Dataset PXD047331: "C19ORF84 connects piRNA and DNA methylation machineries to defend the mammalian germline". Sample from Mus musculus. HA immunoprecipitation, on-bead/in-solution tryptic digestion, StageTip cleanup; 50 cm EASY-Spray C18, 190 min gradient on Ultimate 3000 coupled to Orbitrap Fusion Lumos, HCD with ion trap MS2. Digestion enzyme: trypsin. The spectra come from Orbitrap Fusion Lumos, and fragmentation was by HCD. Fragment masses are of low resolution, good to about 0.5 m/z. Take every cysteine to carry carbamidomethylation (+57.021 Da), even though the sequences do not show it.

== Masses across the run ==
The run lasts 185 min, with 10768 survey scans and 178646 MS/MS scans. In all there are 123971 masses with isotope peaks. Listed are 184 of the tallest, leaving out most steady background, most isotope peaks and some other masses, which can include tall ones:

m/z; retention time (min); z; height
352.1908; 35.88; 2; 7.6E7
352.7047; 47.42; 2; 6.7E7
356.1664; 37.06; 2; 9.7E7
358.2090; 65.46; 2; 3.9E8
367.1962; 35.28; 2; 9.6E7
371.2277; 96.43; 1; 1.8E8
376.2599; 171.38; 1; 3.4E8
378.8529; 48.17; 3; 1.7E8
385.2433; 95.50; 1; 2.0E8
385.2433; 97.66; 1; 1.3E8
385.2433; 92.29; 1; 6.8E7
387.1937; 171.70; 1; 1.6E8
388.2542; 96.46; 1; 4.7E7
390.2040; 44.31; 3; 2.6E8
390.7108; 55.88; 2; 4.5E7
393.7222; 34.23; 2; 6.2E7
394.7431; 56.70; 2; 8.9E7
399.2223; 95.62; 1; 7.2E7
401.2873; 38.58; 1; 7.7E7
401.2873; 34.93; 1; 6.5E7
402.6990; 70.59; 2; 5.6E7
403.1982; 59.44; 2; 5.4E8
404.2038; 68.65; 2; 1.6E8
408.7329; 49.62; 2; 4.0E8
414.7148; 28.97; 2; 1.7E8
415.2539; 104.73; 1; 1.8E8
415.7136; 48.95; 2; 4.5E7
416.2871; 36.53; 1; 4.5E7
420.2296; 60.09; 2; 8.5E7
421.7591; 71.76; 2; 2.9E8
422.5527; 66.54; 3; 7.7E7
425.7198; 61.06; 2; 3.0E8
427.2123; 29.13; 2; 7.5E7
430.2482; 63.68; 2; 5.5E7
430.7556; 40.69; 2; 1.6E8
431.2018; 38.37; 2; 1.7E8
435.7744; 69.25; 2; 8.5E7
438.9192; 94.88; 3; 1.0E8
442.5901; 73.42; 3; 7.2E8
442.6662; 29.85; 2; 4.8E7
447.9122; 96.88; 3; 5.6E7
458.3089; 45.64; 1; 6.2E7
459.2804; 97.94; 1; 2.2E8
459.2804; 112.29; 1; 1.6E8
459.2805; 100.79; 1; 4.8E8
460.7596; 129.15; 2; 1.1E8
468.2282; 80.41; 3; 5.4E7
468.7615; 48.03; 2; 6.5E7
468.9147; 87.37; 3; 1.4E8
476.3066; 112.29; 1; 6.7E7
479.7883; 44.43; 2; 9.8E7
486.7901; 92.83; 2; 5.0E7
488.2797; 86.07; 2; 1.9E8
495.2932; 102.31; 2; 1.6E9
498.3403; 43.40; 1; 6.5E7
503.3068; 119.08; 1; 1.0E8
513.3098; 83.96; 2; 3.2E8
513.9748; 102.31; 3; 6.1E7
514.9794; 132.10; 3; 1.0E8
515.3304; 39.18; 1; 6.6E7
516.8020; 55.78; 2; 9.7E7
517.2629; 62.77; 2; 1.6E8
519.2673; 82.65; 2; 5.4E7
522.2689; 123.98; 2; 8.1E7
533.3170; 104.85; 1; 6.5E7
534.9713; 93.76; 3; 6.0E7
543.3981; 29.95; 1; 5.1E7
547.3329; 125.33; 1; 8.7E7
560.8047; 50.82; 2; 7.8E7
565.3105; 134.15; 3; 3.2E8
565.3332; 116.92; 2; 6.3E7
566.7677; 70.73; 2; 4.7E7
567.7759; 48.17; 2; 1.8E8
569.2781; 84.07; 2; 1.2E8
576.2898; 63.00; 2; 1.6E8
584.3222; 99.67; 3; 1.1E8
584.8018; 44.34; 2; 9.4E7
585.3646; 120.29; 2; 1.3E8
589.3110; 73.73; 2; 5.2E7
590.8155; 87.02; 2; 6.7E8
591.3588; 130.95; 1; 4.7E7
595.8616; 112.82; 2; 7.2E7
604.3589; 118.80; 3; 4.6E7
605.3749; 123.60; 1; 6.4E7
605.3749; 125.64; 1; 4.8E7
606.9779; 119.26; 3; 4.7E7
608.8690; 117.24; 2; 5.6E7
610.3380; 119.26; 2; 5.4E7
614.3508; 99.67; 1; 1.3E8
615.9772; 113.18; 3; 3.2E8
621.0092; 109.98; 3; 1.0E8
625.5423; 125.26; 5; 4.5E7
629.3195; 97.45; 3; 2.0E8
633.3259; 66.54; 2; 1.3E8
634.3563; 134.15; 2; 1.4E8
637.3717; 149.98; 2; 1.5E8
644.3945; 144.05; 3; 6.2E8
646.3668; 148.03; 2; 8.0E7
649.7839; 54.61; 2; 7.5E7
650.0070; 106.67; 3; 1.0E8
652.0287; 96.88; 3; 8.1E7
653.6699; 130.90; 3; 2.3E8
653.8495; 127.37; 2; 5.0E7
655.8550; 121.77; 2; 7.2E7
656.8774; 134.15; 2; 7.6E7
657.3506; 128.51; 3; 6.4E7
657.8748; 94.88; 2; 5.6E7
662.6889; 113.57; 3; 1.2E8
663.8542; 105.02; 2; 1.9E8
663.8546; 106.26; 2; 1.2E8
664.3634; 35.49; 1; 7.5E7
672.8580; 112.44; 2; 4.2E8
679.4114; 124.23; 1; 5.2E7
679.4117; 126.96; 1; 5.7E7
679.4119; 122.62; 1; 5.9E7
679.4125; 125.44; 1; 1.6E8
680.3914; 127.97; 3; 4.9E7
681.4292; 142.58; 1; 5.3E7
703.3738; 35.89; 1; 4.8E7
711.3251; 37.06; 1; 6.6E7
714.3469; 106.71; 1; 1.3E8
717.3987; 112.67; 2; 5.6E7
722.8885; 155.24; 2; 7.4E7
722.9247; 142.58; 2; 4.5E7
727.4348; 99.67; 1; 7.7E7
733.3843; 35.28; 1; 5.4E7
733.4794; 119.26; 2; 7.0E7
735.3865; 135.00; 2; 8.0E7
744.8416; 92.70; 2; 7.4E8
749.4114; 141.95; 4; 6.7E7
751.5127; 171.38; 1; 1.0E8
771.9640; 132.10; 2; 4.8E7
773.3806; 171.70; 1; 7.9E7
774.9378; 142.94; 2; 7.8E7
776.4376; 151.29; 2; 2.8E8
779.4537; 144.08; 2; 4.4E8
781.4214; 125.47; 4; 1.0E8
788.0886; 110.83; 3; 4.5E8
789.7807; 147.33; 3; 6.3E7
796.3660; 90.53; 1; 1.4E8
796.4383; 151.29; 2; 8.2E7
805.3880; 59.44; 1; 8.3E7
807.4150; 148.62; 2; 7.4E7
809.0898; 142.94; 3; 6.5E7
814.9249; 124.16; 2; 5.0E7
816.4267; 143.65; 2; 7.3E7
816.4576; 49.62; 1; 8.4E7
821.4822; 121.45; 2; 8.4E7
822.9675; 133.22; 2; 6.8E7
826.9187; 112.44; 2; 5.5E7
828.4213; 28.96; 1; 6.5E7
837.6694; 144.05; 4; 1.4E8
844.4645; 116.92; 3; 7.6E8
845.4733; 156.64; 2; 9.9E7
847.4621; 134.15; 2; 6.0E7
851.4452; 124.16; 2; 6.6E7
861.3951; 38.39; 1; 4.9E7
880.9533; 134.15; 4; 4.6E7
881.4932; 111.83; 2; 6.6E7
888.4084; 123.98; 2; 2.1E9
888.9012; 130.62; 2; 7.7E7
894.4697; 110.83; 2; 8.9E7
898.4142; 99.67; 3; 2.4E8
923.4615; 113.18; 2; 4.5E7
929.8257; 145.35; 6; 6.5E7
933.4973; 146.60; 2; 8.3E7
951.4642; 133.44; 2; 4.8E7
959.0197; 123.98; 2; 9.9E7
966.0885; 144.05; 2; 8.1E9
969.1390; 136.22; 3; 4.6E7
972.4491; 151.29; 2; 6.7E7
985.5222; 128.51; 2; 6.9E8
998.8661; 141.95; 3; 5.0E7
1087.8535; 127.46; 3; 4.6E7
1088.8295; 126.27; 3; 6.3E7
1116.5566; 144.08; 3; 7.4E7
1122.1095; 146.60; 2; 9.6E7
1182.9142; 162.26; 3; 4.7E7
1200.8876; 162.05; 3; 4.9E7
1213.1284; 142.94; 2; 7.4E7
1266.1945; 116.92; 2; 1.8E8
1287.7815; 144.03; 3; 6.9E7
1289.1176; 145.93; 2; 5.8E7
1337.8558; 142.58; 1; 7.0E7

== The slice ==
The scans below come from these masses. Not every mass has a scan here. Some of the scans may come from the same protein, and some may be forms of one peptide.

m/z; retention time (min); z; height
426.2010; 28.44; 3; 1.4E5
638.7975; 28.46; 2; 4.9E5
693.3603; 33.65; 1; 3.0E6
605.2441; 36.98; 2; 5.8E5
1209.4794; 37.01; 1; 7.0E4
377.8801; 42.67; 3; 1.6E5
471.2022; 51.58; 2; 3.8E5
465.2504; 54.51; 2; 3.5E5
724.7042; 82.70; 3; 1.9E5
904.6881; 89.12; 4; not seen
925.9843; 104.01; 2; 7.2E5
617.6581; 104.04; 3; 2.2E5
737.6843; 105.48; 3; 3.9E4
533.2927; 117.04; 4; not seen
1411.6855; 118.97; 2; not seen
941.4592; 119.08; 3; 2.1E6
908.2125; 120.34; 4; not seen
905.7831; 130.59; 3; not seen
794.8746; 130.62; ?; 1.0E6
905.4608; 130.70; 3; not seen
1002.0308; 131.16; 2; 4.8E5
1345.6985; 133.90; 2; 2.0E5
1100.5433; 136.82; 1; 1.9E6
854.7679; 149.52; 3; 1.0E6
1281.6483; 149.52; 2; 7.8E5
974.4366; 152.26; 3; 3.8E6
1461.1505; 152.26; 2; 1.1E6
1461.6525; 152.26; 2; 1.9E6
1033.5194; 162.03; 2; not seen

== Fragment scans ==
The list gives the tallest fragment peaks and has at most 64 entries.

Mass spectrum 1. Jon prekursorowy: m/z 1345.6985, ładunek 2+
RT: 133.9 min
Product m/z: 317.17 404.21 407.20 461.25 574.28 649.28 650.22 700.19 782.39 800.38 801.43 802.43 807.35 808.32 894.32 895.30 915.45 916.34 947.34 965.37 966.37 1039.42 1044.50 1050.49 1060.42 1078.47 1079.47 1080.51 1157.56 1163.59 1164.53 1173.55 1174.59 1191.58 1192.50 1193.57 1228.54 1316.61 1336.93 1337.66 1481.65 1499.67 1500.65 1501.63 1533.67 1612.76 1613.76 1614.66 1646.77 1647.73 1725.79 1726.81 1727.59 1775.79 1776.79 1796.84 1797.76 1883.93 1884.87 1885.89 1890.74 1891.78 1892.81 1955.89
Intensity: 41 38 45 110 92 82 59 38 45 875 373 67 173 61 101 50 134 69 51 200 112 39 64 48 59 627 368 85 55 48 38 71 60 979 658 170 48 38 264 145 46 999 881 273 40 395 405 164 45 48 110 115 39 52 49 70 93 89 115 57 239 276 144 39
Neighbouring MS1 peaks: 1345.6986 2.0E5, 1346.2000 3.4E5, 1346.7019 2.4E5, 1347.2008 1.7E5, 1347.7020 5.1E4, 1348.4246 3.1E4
Peptide matches: {"KYDLESASAILPSSALEDPELGSLGK": "99%"}
Interpreted peaks: 317.17 = y3, 404.21 = y4, 461.25 = y5, 574.28 = y6, 800.38 = y8, 915.45 = y9, 1044.50 = y10, 1157.56 = y11, 1228.54 = y12, 1499.67 = y15, 1612.76 = y16, 1725.79 = y17, 1796.84 = y18, 1883.93 = y19, 407.20 = b3, 649.28 = b5, 807.35 = b7, 894.32 = b8, 965.37 = b9, 1078.47 = b10, 1191.58 = b11, 1533.67 = b15, 1646.77 = b16, 1775.79 = b17, 1890.74 = b18, 782.39 = y8-H2O, 1481.65 = y15-H2O, 947.34 = b9-H2O, 1060.42 = b10-H2O, 1173.55 = b11-H2O, 1050.49 = a10, 1163.59 = a11, 1336.93 = precursor-H2O++, 1337.66 = precursor-NH3++, 801.43 = y8 isotope, 808.32 = b7 isotope, 895.30 = b8 isotope, 916.34 = y9 isotope, 966.37 = b9 isotope, 1079.47 = b10 isotope, 1192.50 = b11 isotope, 1500.65 = y15 isotope, 1613.76 = y16 isotope, 1647.73 = b16 isotope, 1726.81 = y17 isotope, 1776.79 = b17 isotope, 1797.76 = y18 isotope, 1884.87 = y19 isotope, 1891.78 = b18 isotope

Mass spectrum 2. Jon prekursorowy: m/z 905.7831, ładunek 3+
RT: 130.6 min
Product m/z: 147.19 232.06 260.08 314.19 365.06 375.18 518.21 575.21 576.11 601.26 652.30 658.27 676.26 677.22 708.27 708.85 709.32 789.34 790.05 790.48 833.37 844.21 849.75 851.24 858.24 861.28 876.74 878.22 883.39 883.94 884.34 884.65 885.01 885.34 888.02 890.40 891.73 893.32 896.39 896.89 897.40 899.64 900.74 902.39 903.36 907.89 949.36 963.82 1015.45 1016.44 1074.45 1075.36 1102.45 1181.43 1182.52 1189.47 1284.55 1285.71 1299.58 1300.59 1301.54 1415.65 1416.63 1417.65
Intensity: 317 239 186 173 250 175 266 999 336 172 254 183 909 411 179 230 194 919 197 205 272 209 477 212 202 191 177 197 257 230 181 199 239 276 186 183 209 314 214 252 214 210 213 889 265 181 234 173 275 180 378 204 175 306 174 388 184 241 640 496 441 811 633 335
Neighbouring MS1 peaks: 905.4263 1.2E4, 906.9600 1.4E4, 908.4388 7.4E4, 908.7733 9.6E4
Peptide matches: {"GHTLGVSQ(+0.98)VCFLPESSLLLTGGNDGR": "65%", "GHTLGVSQVCFLPESSLLLTGGNDGR at M+1": "10%", "something unlisted": "25%"}
Deamidation and a 13C precursor both add about 1 Da.
Interpreted peaks, taking the likeliest candidate: 232.06 = y2, 518.21 = y5, 575.21 = y6, 676.26 = y7, 789.34 = y8, 902.39 = y9, 1015.45 = y10, 1102.45 = y11, 1189.47 = y12, 1415.65 = y14, 708.85 = y14++, 652.30 = b7, 851.24 = b16++, 907.89 = b17++, 963.82 = b18++, 658.27 = y7-H2O, 885.34 = y9-NH3, 576.11 = y6 isotope, 677.22 = y7 isotope, 903.36 = y9 isotope, 1016.44 = y10 isotope, 1416.63 = y14 isotope

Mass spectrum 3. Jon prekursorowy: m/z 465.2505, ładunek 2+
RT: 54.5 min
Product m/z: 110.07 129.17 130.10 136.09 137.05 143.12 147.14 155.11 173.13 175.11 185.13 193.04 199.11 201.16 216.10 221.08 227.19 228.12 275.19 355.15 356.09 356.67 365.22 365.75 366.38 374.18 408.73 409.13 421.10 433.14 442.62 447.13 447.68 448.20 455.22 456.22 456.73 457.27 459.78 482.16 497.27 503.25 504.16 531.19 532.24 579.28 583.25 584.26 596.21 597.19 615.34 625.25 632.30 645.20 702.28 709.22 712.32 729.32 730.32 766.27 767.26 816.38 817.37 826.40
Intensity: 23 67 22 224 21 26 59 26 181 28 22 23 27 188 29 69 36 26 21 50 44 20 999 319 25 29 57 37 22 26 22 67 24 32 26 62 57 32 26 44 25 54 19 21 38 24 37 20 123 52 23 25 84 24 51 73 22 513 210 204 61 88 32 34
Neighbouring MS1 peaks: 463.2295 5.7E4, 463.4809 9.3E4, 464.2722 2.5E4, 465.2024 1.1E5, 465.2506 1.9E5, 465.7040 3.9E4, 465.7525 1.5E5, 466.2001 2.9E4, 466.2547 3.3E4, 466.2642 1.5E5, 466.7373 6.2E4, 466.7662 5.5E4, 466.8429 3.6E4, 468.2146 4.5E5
Peptide matches: {"LSPEEVQK": "98%"}
Interpreted peaks: 147.14 = y1, 275.19 = y2, 374.18 = y3, 503.25 = y4, 632.30 = y5, 729.32 = y6, 365.22 = y6++, 816.38 = y7, 201.16 = b2, 712.32 = y6-NH3, 409.13 = b4-H2O, 766.27 = b7-NH3, 173.13 = a2, 504.16 = y4 isotope, 730.32 = y6 isotope, 767.26 = b7-NH3 isotope, 817.37 = y7 isotope

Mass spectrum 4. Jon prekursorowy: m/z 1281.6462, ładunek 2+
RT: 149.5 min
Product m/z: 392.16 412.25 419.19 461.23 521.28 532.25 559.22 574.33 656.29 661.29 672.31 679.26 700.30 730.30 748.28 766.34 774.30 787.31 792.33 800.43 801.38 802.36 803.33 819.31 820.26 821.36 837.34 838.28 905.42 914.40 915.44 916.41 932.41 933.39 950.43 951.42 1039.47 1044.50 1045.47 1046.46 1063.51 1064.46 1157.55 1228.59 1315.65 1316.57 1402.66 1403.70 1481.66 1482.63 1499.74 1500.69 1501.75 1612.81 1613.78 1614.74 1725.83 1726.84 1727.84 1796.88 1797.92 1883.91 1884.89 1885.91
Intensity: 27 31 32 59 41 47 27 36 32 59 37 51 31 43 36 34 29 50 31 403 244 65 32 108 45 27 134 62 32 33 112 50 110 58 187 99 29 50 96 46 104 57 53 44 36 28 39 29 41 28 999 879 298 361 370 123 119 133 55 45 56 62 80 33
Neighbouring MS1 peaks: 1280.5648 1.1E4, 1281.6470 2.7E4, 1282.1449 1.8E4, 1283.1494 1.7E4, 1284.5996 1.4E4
Relative to scan 1, this peptide measures about 128.10 Da lighter. Shared peaks include that scan's y10, y11, y12, y15, y16, y17, y18 and y19. Shifted by that mass: scan 1's b5 to 521.28 (b4 here), b7 to 679.26 (b6 here), b8 to 766.34 (b7 here), b9 to 837.34 (b8 here), b10 to 950.43 (b9 here).
Peptide matches: {"YDLESASAILPSSALEDPELGSLGK": "99%"}
Interpreted peaks: 461.23 = y5, 574.33 = y6, 800.43 = y8, 915.44 = y9, 1044.50 = y10, 1157.55 = y11, 1228.59 = y12, 1315.65 = y13, 1402.66 = y14, 1499.74 = y15, 1612.81 = y16, 1725.83 = y17, 1796.88 = y18, 1883.91 = y19, 392.16 = b3, 521.28 = b4, 679.26 = b6, 766.34 = b7, 837.34 = b8, 950.43 = b9, 1063.51 = b10, 1481.66 = y15-H2O, 661.29 = b6-H2O, 748.28 = b7-H2O, 819.31 = b8-H2O, 932.41 = b9-H2O, 1045.47 = b10-H2O, 801.38 = y8 isotope, 820.26 = b8-H2O isotope, 838.28 = b8 isotope, 916.41 = y9 isotope, 933.39 = b9-H2O isotope, 951.42 = b9 isotope, 1064.46 = b10 isotope, 1403.70 = y14 isotope, 1500.69 = y15 isotope, 1613.78 = y16 isotope, 1726.84 = y17 isotope, 1797.92 = y18 isotope, 1884.89 = y19 isotope

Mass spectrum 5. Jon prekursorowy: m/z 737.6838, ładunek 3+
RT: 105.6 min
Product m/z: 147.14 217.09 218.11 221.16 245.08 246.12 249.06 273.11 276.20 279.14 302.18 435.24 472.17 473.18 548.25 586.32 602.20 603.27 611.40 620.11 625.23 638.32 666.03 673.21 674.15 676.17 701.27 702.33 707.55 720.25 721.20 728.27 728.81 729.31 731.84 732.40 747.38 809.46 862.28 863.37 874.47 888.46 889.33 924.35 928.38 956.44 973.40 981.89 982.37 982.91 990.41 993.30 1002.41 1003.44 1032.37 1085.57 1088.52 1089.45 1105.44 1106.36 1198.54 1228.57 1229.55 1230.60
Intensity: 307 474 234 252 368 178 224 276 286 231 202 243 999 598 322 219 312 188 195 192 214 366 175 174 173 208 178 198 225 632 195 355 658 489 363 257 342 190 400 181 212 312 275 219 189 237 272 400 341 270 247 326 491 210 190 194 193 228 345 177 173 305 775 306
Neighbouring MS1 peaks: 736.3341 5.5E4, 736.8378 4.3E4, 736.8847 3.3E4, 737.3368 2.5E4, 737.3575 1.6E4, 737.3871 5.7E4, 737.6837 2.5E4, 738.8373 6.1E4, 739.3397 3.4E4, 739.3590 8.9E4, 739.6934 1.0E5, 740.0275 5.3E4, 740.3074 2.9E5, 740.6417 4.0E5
Peptide matches: {"M(+15.99)TDTERDQIDQDAQIFIR": "99%"}
Interpreted peaks: 435.24 = y3, 548.25 = y4, 747.38 = y6, 862.28 = y7, 990.41 = y8, 1105.44 = y9, 809.46 = y13++, 924.35 = y15++, 981.89 = y16++, 1032.37 = y17++, 249.06 = b2, 993.30 = b8, 611.40 = b10++, 729.31 = y6-H2O, 602.20 = b10-H2O++, 863.37 = y7 isotope

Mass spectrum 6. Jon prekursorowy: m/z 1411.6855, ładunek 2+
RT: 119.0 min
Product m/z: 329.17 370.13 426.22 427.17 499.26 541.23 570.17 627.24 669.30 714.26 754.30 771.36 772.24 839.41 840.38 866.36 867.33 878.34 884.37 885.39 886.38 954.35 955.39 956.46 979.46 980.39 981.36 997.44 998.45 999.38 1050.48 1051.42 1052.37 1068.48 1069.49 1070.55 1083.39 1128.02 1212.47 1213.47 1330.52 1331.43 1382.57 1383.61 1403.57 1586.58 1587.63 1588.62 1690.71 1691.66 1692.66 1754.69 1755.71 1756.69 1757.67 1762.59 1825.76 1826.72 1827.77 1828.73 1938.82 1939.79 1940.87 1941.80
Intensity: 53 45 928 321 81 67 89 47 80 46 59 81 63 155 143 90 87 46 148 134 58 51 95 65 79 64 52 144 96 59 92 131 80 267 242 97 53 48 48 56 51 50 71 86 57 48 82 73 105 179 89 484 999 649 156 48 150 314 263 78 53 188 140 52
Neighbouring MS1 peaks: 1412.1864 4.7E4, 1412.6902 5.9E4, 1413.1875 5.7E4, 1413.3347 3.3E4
Peptide matches: {"LQQEAGSGILAPAGM(+15.99)GLEEDGLQDPGPR": "99%"}
Interpreted peaks: 329.17 = y3, 426.22 = y4, 541.23 = y5, 669.30 = y6, 839.41 = y8, 954.35 = y9, 1083.39 = y10, 1212.47 = y11, 1382.57 = y13, 1586.58 = y15, 1754.69 = y17, 878.34 = y17++, 1825.76 = y18, 1938.82 = y19, 370.13 = b3, 499.26 = b4, 570.17 = b5, 627.24 = b6, 714.26 = b7, 771.36 = b8, 884.37 = b9, 997.44 = b10, 1068.48 = b11, 754.30 = b8-NH3, 866.36 = b9-H2O, 979.46 = b10-H2O, 1050.48 = b11-H2O, 1051.42 = b11-NH3, 427.17 = y4 isotope, 998.45 = b10 isotope, 1052.37 = b11-NH3 isotope

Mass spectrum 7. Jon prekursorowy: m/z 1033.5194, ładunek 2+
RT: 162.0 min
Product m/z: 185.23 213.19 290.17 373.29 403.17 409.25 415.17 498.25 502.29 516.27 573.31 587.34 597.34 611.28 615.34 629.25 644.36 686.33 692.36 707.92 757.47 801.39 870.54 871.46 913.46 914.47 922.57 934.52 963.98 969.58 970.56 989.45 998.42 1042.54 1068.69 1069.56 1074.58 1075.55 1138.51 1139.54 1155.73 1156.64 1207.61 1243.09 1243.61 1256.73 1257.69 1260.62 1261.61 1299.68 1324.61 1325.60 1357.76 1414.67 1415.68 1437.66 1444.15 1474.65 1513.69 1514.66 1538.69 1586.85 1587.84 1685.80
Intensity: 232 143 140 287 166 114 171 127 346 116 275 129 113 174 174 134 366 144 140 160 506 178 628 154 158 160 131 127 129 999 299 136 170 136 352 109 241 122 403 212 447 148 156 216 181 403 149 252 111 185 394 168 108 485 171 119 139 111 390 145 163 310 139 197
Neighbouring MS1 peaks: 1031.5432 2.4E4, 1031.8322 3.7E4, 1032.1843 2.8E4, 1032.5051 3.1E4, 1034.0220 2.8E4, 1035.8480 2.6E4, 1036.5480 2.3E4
Peptide matches: {"LGEDITLWGM(+15.99)ELGLLSM(+15.99)R": "90%"}
Interpreted peaks: 409.25 = y3, 692.36 = y6, 934.52 = y8, 1138.51 = y10, 1324.61 = y11, 1437.66 = y12, 1538.69 = y13, 415.17 = b4, 629.25 = b6, 611.28 = b6-H2O, 1243.61 = b11-H2O, 1139.54 = y10 isotope, 1325.60 = y11 isotope

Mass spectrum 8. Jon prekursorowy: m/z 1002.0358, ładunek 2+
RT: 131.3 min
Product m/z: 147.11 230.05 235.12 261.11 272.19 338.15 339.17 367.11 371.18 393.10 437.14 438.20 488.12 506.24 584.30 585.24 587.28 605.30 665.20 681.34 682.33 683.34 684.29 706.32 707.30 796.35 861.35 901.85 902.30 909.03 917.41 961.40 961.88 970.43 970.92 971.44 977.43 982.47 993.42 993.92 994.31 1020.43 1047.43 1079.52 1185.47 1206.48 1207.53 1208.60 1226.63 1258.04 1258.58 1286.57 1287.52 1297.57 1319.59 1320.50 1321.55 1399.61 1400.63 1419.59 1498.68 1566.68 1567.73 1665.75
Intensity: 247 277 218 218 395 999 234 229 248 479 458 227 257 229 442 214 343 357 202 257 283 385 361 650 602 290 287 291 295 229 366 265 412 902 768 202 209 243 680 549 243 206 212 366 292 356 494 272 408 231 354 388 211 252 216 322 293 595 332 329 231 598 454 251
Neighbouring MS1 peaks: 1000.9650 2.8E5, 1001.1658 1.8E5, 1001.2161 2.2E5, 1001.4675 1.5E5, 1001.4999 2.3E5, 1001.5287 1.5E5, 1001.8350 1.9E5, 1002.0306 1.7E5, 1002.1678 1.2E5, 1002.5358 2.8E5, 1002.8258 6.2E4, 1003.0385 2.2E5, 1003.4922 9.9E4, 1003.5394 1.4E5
Peptide matches: {"SLHVFVLGEWQPLEYGK at M+1": "45%", "SLHVFVLGEWQ(+0.98)PLEYGK": "40%"}
Deamidation and a 13C precursor both add about 1 Da.
Interpreted peaks, taking the likeliest candidate: 147.11 = y1, 367.11 = y3, 706.32 = y6, 1020.43 = y8, 1206.48 = y10, 1319.59 = y11, 338.15 = b3, 437.14 = b4, 584.30 = b5, 683.34 = b6, 796.35 = b7, 982.47 = b9, 665.20 = b6-H2O, 993.42 = precursor-NH3++, 585.24 = b5 isotope

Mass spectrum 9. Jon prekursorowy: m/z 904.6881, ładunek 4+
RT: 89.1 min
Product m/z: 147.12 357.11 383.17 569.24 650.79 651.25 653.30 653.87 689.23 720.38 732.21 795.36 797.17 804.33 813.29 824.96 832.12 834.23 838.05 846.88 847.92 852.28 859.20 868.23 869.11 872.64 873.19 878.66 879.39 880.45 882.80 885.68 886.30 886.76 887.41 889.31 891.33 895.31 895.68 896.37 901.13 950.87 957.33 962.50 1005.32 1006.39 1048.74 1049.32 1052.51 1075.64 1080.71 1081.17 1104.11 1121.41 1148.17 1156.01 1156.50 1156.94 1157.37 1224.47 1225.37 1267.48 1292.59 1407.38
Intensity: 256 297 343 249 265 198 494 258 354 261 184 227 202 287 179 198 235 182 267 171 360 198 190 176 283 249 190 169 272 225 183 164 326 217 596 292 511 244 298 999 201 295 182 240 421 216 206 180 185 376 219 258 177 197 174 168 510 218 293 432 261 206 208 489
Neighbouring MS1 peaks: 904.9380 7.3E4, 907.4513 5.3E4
Peptide matches: {"GASCSGEEEGARLPEGKPVQVATPM(+15.99)VASSEAVAAEK": "90%"}
Interpreted peaks: 147.12 = y1, 804.33 = y8, 891.33 = y9, 962.50 = y10, 950.87 = y19++, 1156.94 = y23++, 1081.17 = y32+++, 1156.01 = b23++, 885.68 = b26+++, 889.31 = b9-H2O

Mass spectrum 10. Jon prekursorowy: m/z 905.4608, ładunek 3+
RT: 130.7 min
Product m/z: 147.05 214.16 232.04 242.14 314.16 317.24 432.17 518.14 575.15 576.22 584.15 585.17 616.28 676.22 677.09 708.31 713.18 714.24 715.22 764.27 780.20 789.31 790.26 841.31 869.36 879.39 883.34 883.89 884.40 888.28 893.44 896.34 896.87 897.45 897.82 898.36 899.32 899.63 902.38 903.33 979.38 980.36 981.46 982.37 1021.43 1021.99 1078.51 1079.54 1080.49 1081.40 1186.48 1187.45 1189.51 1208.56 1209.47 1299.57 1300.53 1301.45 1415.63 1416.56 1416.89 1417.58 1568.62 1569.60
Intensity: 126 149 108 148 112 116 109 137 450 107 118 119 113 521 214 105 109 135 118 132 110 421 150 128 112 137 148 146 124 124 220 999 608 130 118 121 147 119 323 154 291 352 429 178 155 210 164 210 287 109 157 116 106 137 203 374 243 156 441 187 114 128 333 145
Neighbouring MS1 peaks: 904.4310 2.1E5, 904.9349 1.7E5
Peptide matches: {"GHTLGVSQVCFLPESSLLLTGGNDGR": "90%"}
Interpreted peaks: 232.04 = y2, 518.14 = y5, 575.15 = y6, 676.22 = y7, 789.31 = y8, 902.38 = y9, 1189.51 = y12, 1415.63 = y14, 708.31 = y14++, 780.20 = b8, 879.39 = b9, 1186.48 = b11, 1299.57 = b12, 214.16 = y2-H2O, 1021.43 = b10-H2O, 841.31 = b16-H2O++, 899.63 = precursor-H2O+++, 576.22 = y6 isotope, 677.09 = y7 isotope, 790.26 = y8 isotope, 903.33 = y9 isotope, 1187.45 = b11 isotope, 1300.53 = b12 isotope, 1416.56 = y14 isotope

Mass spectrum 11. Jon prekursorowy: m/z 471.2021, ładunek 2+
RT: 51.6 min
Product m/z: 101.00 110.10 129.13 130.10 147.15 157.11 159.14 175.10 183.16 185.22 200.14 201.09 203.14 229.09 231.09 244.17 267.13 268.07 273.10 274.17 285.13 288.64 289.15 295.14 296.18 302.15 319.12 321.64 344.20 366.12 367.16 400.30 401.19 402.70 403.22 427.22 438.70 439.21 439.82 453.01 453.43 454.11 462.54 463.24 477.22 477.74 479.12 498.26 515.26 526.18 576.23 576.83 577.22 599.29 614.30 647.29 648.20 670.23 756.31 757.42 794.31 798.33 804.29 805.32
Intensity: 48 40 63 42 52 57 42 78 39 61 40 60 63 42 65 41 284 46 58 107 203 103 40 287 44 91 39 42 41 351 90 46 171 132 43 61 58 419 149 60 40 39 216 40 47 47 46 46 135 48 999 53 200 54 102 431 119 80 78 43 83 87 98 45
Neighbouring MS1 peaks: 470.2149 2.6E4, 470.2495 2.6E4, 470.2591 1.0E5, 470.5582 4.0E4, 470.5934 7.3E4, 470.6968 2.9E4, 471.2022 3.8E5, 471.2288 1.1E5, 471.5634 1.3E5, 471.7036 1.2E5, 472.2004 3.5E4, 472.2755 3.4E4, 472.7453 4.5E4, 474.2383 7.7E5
Peptide matches: {"M(+15.99)FAPCGSR": "99%"}
Interpreted peaks: 175.10 = y1, 319.12 = y3, 479.12 = y4, 576.23 = y5, 288.64 = y5++, 647.29 = y6, 794.31 = y7, 295.14 = b2, 366.12 = b3, 463.24 = b4, 157.11 = y1-H2O, 244.17 = y2-H2O, 302.15 = y3-NH3, 267.13 = a2, 367.16 = b3 isotope, 648.20 = y6 isotope

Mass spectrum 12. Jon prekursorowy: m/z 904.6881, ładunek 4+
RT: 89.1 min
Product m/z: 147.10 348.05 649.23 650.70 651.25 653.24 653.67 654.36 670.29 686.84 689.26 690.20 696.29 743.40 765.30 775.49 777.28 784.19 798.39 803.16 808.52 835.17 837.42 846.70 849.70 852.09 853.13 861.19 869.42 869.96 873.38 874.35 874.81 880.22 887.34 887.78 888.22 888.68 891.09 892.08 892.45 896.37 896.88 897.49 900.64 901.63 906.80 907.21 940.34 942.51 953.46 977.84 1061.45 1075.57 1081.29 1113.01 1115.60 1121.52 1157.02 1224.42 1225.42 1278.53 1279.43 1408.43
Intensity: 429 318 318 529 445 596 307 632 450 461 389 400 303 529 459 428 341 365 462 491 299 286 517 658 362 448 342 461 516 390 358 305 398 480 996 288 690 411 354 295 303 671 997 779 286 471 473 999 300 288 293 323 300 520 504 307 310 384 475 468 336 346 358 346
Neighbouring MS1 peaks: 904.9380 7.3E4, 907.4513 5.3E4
Peptide matches: {"GASCSGEEEGARLPEGKPVQVATPM(+15.99)VASSEAVAAEK": "90%"}
Interpreted peaks: 147.10 = y1, 1061.45 = y11, 696.29 = y21+++, 1157.02 = y23++, 649.23 = b7, 906.80 = b18++, 1278.53 = b25++

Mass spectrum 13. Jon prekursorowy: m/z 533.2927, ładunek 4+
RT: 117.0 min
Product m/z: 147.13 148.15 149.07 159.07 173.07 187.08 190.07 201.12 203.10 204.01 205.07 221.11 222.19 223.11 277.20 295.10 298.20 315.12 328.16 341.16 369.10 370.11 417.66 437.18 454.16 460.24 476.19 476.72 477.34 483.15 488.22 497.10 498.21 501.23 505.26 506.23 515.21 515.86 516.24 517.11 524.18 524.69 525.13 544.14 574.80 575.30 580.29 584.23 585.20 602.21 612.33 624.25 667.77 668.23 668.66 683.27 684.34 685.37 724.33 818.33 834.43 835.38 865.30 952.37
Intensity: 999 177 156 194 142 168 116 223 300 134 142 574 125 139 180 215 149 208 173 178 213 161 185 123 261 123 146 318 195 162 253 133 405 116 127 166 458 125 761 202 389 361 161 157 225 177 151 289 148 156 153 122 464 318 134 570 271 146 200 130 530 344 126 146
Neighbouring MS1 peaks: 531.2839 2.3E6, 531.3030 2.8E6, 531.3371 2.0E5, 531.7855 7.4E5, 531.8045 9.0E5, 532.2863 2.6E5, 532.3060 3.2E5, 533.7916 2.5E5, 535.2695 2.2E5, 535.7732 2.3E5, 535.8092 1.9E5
Peptide matches: {"SLHVFVLGEWQPLEYGKK": "99%"}
Interpreted peaks: 147.13 = y1, 624.25 = y5, 834.43 = y7, 574.80 = y9++, 667.77 = y11++, 724.33 = y12++, 516.24 = y13+++, 201.12 = b2, 437.18 = b4, 584.23 = b5, 683.27 = b6, 818.33 = b14++, 315.12 = y3-NH3, 173.07 = a2, 159.07 = immonium W, 585.20 = b5 isotope, 684.34 = b6 isotope, 835.38 = y7 isotope

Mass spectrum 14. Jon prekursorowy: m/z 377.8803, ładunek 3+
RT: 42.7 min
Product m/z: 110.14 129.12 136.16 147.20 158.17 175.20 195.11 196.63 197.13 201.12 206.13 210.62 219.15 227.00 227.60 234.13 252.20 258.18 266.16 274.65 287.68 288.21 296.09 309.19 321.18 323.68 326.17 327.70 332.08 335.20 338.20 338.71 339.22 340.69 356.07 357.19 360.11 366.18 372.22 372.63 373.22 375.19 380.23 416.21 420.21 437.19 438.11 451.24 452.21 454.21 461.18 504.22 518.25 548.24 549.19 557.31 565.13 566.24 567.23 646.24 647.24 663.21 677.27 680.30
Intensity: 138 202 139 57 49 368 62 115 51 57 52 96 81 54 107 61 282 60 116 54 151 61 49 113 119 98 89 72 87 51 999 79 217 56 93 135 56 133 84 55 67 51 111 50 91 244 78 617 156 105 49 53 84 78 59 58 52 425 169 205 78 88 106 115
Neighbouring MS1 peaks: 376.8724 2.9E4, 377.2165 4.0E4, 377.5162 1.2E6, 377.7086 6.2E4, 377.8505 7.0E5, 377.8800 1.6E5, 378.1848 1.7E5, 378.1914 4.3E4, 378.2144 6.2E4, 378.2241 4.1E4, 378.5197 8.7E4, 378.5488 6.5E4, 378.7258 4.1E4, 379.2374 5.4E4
Peptide matches: {"SLLSNLDEIK": "90%"}
Interpreted peaks: 147.20 = y1, 504.22 = y4, 309.19 = y5++, 366.18 = y6++, 201.12 = b2, 258.18 = b5++, 129.12 = y1-H2O

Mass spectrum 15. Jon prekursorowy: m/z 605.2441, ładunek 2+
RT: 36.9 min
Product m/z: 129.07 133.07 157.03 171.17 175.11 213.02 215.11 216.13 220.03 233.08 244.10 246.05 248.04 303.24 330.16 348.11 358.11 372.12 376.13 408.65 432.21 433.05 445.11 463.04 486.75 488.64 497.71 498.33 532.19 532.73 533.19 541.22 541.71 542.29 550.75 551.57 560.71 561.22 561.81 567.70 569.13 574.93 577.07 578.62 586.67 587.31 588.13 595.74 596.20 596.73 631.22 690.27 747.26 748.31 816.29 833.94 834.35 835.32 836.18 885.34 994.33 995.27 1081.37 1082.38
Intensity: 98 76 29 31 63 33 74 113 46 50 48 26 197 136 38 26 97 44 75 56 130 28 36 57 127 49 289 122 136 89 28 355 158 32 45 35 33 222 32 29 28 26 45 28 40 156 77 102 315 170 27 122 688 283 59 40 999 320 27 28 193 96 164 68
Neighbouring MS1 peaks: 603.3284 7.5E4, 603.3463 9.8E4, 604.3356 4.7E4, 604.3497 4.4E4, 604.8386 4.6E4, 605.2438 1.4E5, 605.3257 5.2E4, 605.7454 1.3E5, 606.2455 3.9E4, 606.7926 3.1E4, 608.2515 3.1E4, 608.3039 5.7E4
Peptide matches: {"GASCSGEEEGAR": "99%"}
Interpreted peaks: 175.11 = y1, 246.05 = y2, 303.24 = y3, 432.21 = y4, 561.22 = y5, 690.27 = y6, 747.26 = y7, 834.35 = y8, 994.33 = y9, 497.71 = y9++, 1081.37 = y10, 541.22 = y10++, 129.07 = b2, 216.13 = b3, 376.13 = b4, 463.04 = b5, 157.03 = y1-H2O, 816.29 = y8-H2O, 532.19 = y10-H2O++, 358.11 = b4-H2O, 445.11 = b5-H2O, 631.22 = b7-H2O, 348.11 = a4, 596.20 = precursor-H2O++, 433.05 = y4 isotope, 748.31 = y7 isotope, 835.32 = y8 isotope, 995.27 = y9 isotope, 1082.38 = y10 isotope

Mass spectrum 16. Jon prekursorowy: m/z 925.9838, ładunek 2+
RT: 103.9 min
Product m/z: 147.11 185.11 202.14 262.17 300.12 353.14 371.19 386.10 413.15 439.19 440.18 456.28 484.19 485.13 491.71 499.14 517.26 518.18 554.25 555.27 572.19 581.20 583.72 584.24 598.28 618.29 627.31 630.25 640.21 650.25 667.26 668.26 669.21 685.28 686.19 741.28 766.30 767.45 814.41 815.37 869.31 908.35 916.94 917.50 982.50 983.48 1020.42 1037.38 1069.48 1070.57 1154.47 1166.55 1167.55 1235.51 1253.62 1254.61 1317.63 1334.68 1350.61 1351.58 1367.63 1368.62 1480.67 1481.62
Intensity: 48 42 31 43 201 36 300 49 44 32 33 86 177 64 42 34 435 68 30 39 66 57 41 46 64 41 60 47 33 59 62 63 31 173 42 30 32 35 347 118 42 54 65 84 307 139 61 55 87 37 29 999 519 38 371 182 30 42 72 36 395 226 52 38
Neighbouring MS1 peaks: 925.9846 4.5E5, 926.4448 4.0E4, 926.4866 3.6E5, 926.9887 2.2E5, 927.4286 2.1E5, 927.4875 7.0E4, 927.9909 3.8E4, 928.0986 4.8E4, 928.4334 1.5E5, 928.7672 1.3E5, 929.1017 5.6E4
Peptide matches: {"ADIALNSPSPAPSLPSASR": "99%"}
Interpreted peaks: 262.17 = y2, 517.26 = y5, 630.25 = y6, 814.41 = y8, 982.50 = y10, 491.71 = y10++, 1069.48 = y11, 1166.55 = y12, 583.72 = y12++, 1253.62 = y13, 627.31 = y13++, 1367.63 = y14, 1480.67 = y15, 300.12 = b3, 371.19 = b4, 484.19 = b5, 598.28 = b6, 685.28 = b7, 869.31 = b9, 1037.38 = b11, 1334.68 = b14, 499.14 = y5-H2O, 1235.51 = y13-H2O, 1350.61 = y14-NH3, 353.14 = b4-H2O, 581.20 = b6-NH3, 667.26 = b7-H2O, 668.26 = b7-NH3, 1020.42 = b11-NH3, 1317.63 = b14-NH3, 456.28 = a5, 916.94 = precursor-H2O++, 485.13 = b5 isotope, 518.18 = y5 isotope, 669.21 = b7-NH3 isotope, 686.19 = b7 isotope, 815.37 = y8 isotope, 983.48 = y10 isotope, 1070.57 = y11 isotope, 1167.55 = y12 isotope, 1254.61 = y13 isotope, 1351.58 = y14-NH3 isotope, 1368.62 = y14 isotope, 1481.62 = y15 isotope

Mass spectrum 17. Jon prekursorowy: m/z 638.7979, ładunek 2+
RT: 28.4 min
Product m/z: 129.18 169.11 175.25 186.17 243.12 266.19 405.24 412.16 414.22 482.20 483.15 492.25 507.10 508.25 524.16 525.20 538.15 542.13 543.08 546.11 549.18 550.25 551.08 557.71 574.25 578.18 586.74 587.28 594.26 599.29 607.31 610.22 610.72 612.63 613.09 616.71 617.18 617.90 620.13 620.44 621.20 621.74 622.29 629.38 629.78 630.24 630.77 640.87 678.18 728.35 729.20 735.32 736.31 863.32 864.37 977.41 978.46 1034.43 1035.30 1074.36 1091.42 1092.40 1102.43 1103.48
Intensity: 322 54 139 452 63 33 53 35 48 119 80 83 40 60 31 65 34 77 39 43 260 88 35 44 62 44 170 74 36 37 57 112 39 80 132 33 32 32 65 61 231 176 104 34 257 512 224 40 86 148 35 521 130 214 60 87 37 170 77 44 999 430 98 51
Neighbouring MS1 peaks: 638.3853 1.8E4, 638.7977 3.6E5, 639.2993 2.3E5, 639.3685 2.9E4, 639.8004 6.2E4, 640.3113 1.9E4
Peptide matches: {"GKGGNQGEGSTER": "99%"}
Interpreted peaks: 175.25 = y1, 405.24 = y3, 492.25 = y4, 549.18 = y5, 678.18 = y6, 735.32 = y7, 863.32 = y8, 977.41 = y9, 1034.43 = y10, 1091.42 = y11, 610.22 = y12++, 186.17 = b2, 243.12 = b3, 414.22 = b5, 542.13 = b6, 599.29 = b7, 728.35 = b8, 1102.43 = b12, 169.11 = b2-NH3, 524.16 = b6-H2O, 525.20 = b6-NH3, 630.24 = precursor-H2O++, 550.25 = y5 isotope, 729.20 = b8 isotope, 736.31 = y7 isotope, 864.37 = y8 isotope, 978.46 = y9 isotope, 1035.30 = y10 isotope, 1092.40 = y11 isotope, 1103.48 = b12 isotope

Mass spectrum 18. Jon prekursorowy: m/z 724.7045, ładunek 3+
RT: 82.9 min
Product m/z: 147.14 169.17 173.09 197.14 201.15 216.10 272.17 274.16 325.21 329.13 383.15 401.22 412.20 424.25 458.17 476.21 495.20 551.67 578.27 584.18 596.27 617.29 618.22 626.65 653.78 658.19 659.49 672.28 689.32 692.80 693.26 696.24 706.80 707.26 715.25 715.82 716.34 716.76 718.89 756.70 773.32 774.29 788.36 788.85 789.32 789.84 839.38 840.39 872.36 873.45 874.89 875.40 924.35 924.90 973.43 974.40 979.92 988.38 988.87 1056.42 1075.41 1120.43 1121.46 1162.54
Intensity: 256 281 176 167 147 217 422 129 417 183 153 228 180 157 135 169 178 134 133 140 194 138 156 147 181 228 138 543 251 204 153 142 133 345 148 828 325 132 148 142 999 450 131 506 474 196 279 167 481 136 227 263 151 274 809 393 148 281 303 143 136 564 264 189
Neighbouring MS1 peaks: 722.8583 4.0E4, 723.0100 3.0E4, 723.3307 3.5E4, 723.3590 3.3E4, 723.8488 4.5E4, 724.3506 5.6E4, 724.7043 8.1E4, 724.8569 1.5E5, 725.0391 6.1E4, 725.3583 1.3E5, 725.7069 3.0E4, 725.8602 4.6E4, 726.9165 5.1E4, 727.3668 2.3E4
Peptide matches: {"PVQVATPM(+15.99)VASSEAVAAEKDR": "95%"}
Interpreted peaks: 274.16 = y4++, 618.22 = y5, 689.32 = y6, 788.36 = y7, 1075.41 = y10, 1162.54 = y11, 617.29 = y12++, 788.85 = y15++, 839.38 = y16++, 875.40 = y17++, 924.90 = y18++, 988.87 = y19++, 659.49 = y19+++, 197.14 = b2, 325.21 = b3, 424.25 = b4, 495.20 = b5, 596.27 = b6, 401.22 = y3-NH3, 169.17 = a2, 692.80 = b14++ or y20+++, 718.89 = precursor-H2O+++

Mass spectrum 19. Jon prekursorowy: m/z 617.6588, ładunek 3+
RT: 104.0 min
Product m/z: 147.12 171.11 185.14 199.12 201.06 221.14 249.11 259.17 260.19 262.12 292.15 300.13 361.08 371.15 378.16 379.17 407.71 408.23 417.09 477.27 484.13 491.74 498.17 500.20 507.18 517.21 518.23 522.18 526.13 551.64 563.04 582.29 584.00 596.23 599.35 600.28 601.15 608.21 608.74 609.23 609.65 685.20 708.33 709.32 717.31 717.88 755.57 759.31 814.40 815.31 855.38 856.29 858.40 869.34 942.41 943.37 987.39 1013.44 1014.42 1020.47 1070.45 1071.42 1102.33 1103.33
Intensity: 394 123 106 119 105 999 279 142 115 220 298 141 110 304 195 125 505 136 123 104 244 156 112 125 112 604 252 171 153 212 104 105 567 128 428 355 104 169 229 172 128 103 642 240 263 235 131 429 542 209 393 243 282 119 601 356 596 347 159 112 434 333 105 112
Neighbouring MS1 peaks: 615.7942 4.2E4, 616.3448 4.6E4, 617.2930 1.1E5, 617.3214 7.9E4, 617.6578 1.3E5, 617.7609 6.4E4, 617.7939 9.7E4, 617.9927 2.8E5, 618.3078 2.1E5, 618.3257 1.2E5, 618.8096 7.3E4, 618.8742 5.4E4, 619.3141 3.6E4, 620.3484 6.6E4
The same neutral mass as scan 16, at another charge and at about the same time. Recurring here: that scan's b5, b7, b9, y2, y5, y8, y10++ and y12++.
Peptide matches: {"ADIALNSPSPAPSLPSASR": "99%"}
Interpreted peaks: 262.12 = y2, 517.21 = y5, 259.17 = y5++, 717.31 = y7, 814.40 = y8, 407.71 = y8++, 491.74 = y10++, 584.00 = y12++, 300.13 = b3, 371.15 = b4, 484.13 = b5, 685.20 = b7, 869.34 = b9, 500.20 = y5-NH3, 518.23 = y5 isotope, 815.31 = y8 isotope

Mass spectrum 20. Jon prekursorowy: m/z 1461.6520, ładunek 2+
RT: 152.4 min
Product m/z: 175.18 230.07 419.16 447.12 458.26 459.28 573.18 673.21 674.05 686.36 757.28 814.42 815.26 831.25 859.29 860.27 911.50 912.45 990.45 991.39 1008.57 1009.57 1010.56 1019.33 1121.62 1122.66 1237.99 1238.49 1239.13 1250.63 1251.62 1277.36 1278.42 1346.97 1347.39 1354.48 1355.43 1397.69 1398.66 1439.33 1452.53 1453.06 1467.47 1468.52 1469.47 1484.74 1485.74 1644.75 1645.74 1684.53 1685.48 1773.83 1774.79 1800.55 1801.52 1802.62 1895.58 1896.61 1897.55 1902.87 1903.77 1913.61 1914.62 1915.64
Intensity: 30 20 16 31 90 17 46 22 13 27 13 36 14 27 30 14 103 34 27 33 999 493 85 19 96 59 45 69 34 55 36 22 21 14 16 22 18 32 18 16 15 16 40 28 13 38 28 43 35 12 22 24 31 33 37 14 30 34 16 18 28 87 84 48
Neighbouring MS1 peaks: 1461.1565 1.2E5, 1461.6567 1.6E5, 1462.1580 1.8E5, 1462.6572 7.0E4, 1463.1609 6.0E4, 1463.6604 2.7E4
Peptide matches: {"TQGCPEWCEECSFELPPGALDGLLR at M+1": "99%"}
Interpreted peaks: 175.18 = y1, 458.26 = y4, 573.18 = y5, 686.36 = y6, 814.42 = y8, 911.50 = y9, 1008.57 = y10, 1121.62 = y11, 1250.63 = y12, 1397.69 = y13, 1484.74 = y14, 1644.75 = y15, 1773.83 = y16, 1238.49 = y21++, 230.07 = b2, 447.12 = b4, 673.21 = b6, 859.29 = b7, 1019.33 = b8, 1277.36 = b10, 1800.55 = b14, 1913.61 = b15, 990.45 = y10-H2O, 1895.58 = b15-H2O, 831.25 = a7, 991.39 = a8, 459.28 = y4 isotope, 674.05 = b6 isotope, 815.26 = y8 isotope, 860.27 = b7 isotope, 912.45 = y9 isotope, 1009.57 = y10 isotope, 1122.66 = y11 isotope, 1251.62 = y12 isotope, 1278.42 = b10 isotope, 1398.66 = y13 isotope, 1485.74 = y14 isotope, 1645.74 = y15 isotope, 1774.79 = y16 isotope, 1801.52 = b14 isotope, 1914.62 = b15 isotope

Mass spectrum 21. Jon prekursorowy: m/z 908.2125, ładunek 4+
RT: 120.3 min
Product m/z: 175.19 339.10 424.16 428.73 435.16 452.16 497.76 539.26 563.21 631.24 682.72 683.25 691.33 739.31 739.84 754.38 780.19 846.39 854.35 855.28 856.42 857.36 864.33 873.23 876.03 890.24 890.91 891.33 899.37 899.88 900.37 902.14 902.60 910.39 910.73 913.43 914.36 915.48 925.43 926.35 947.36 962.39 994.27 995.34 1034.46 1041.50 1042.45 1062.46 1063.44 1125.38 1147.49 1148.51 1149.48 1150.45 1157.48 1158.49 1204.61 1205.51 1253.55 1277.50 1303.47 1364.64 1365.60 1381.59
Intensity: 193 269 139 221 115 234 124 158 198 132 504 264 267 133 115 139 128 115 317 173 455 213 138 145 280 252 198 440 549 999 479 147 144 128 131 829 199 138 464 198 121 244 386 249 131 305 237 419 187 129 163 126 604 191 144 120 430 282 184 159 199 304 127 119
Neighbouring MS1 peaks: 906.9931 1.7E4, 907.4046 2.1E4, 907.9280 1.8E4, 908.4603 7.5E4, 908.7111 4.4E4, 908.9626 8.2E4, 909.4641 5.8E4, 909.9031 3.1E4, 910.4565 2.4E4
Peptide matches: {"KSSLTQSNTSLGSDSTLSSTSGSLVYQGPGAELLTR": "90%"}
Interpreted peaks: 175.19 = y1, 631.24 = y5, 856.42 = y8, 428.73 = y8++, 913.43 = y9, 1041.50 = y10, 1204.61 = y11, 962.39 = y19++, 846.39 = b8, 424.16 = b8++, 947.36 = b9, 1034.46 = b10, 1147.49 = b11, 854.35 = b17++, 857.36 = y8 isotope, 914.36 = y9 isotope, 1042.45 = y10 isotope, 1148.51 = b11 isotope, 1205.51 = y11 isotope

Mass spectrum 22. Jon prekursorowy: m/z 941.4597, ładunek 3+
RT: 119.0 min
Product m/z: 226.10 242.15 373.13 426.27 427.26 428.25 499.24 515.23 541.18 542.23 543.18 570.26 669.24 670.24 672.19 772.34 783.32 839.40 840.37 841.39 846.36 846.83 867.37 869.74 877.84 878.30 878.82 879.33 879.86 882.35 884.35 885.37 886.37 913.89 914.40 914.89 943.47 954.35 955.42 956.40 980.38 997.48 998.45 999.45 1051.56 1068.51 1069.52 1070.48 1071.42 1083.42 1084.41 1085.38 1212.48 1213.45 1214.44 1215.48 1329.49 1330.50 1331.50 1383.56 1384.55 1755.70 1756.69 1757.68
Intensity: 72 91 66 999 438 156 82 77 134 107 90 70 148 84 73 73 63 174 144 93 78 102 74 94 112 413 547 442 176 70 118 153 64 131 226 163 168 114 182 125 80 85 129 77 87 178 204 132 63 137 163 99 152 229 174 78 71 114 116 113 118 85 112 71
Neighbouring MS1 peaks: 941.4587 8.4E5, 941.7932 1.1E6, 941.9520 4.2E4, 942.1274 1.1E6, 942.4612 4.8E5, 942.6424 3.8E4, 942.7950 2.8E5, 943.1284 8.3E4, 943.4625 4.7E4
The same neutral mass as scan 6, in a different charge state and at about the same time. Shared peaks include scan 6's y4, y5, y6, y8, y9, y10, y11 and y17++.
Peptide matches: {"LQQEAGSGILAPAGM(+15.99)GLEEDGLQDPGPR": "90%"}
Interpreted peaks: 426.27 = y4, 541.18 = y5, 669.24 = y6, 839.40 = y8, 954.35 = y9, 1083.42 = y10, 1212.48 = y11, 878.30 = y17++, 913.89 = y18++, 242.15 = b2, 499.24 = b4, 570.26 = b5, 884.35 = b9, 997.48 = b10, 1068.51 = b11, 867.37 = b9-NH3, 980.38 = b10-NH3, 1051.56 = b11-NH3, 670.24 = y6 isotope

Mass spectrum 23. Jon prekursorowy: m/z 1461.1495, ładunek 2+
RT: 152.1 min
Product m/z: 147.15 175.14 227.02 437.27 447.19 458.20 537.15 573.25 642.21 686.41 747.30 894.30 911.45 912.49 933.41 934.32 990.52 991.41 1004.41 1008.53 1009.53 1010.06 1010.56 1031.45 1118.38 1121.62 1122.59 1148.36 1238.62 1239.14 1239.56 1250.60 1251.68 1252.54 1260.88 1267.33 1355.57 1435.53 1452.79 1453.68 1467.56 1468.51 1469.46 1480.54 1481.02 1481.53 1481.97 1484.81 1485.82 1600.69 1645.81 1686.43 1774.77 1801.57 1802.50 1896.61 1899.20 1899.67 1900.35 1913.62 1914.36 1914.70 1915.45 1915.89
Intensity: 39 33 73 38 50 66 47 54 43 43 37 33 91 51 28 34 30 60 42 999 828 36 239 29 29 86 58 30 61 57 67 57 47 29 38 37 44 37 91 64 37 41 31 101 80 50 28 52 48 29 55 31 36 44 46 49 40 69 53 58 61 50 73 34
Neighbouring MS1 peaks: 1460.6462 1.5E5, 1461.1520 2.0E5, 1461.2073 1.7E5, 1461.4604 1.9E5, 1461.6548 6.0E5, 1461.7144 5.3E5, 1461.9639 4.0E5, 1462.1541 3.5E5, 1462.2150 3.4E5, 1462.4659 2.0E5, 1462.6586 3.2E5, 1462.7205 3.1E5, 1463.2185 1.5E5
Peptide matches: {"TQGCPEWCEECSFELPPGALDGLLR": "90%"}
Interpreted peaks: 175.14 = y1, 458.20 = y4, 573.25 = y5, 686.41 = y6, 911.45 = y9, 1008.53 = y10, 1121.62 = y11, 1250.60 = y12, 1484.81 = y14, 447.19 = b4, 1148.36 = b9, 1913.62 = b15, 990.52 = y10-H2O, 1896.61 = b15-NH3, 1452.79 = precursor-NH3++, 912.49 = y9 isotope, 1122.59 = y11 isotope, 1251.68 = y12 isotope, 1485.82 = y14 isotope

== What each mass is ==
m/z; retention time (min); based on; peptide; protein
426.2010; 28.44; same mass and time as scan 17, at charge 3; GKGGNQGEGSTER; Fads2
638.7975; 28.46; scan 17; GKGGNQGEGSTER; Fads2
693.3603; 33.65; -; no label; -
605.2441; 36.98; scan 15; GASCSGEEEGAR; Rab11fip5
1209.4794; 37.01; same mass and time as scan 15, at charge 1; GASCSGEEEGAR; Rab11fip5
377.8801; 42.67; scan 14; SLLSNLDEIK; Pdcd6ip
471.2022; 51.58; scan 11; M(+15.99)FAPCGSR; Fkbp6
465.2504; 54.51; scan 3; LSPEEVQK; Pam16
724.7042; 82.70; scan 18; PVQVATPM(+15.99)VASSEAVAAEKDR; Rab11fip5
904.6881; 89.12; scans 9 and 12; GASCSGEEEGARLPEGKPVQVATPM(+15.99)VASSEAVAAEK; Rab11fip5
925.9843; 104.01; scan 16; ADIALNSPSPAPSLPSASR; Rab11fip5
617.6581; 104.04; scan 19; ADIALNSPSPAPSLPSASR; Rab11fip5
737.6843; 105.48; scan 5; M(+15.99)TDTERDQIDQDAQIFIR; Stx18
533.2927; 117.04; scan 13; SLHVFVLGEWQPLEYGKK; Fads2
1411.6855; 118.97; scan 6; LQQEAGSGILAPAGM(+15.99)GLEEDGLQDPGPR; Rab11fip5
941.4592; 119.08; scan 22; LQQEAGSGILAPAGM(+15.99)GLEEDGLQDPGPR; Rab11fip5
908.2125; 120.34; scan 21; KSSLTQSNTSLGSDSTLSSTSGSLVYQGPGAELLTR; Rab11fip5
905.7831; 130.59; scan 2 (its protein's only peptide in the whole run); GHTLGVSQ(+0.98)VCFLPESSLLLTGGNDGR (uncertain); Wdr53, if the peptide is right (rests on one peptide)
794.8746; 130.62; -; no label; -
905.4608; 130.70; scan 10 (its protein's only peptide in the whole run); GHTLGVSQVCFLPESSLLLTGGNDGR; Wdr53 (rests on one peptide)
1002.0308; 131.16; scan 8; SLHVFVLGEWQPLEYGK at M+1 (uncertain); Fads2
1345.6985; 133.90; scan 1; KYDLESASAILPSSALEDPELGSLGK; Rab11fip5
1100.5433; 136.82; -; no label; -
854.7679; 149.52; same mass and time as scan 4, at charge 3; YDLESASAILPSSALEDPELGSLGK; Rab11fip5
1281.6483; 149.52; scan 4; YDLESASAILPSSALEDPELGSLGK; Rab11fip5
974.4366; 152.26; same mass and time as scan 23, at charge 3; TQGCPEWCEECSFELPPGALDGLLR; Rab11fip5
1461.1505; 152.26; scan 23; TQGCPEWCEECSFELPPGALDGLLR; Rab11fip5
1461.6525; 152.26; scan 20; TQGCPEWCEECSFELPPGALDGLLR at M+1; Rab11fip5
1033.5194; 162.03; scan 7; LGEDITLWGM(+15.99)ELGLLSM(+15.99)R; Fkbp6

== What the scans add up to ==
- Scans 1, 4, 6, 9, 12, 15, 16, 18, 19, 20, 21, 22 and 23: 9 peptides of Rab11 family-interacting protein 5 (Rab11fip5, Q6ZQ33). These scans cover residues 98-122, 237-262, 277-312, 447-484, 635-653 and 681-708 of its 1353 residues.
- Scans 7 and 11: 2 peptides of Inactive peptidyl-prolyl cis-trans isomerase FKBP6 (Fkbp6, Q91XW8). These scans cover residues 86-103 and 314-321 of its 327 residues.
- Scans 8, 13 and 17: 3 peptides of Acyl-CoA 6-desaturase (Fads2, Q9Z0R9). These scans cover residues 2-14 and 235-252 of its 444 residues.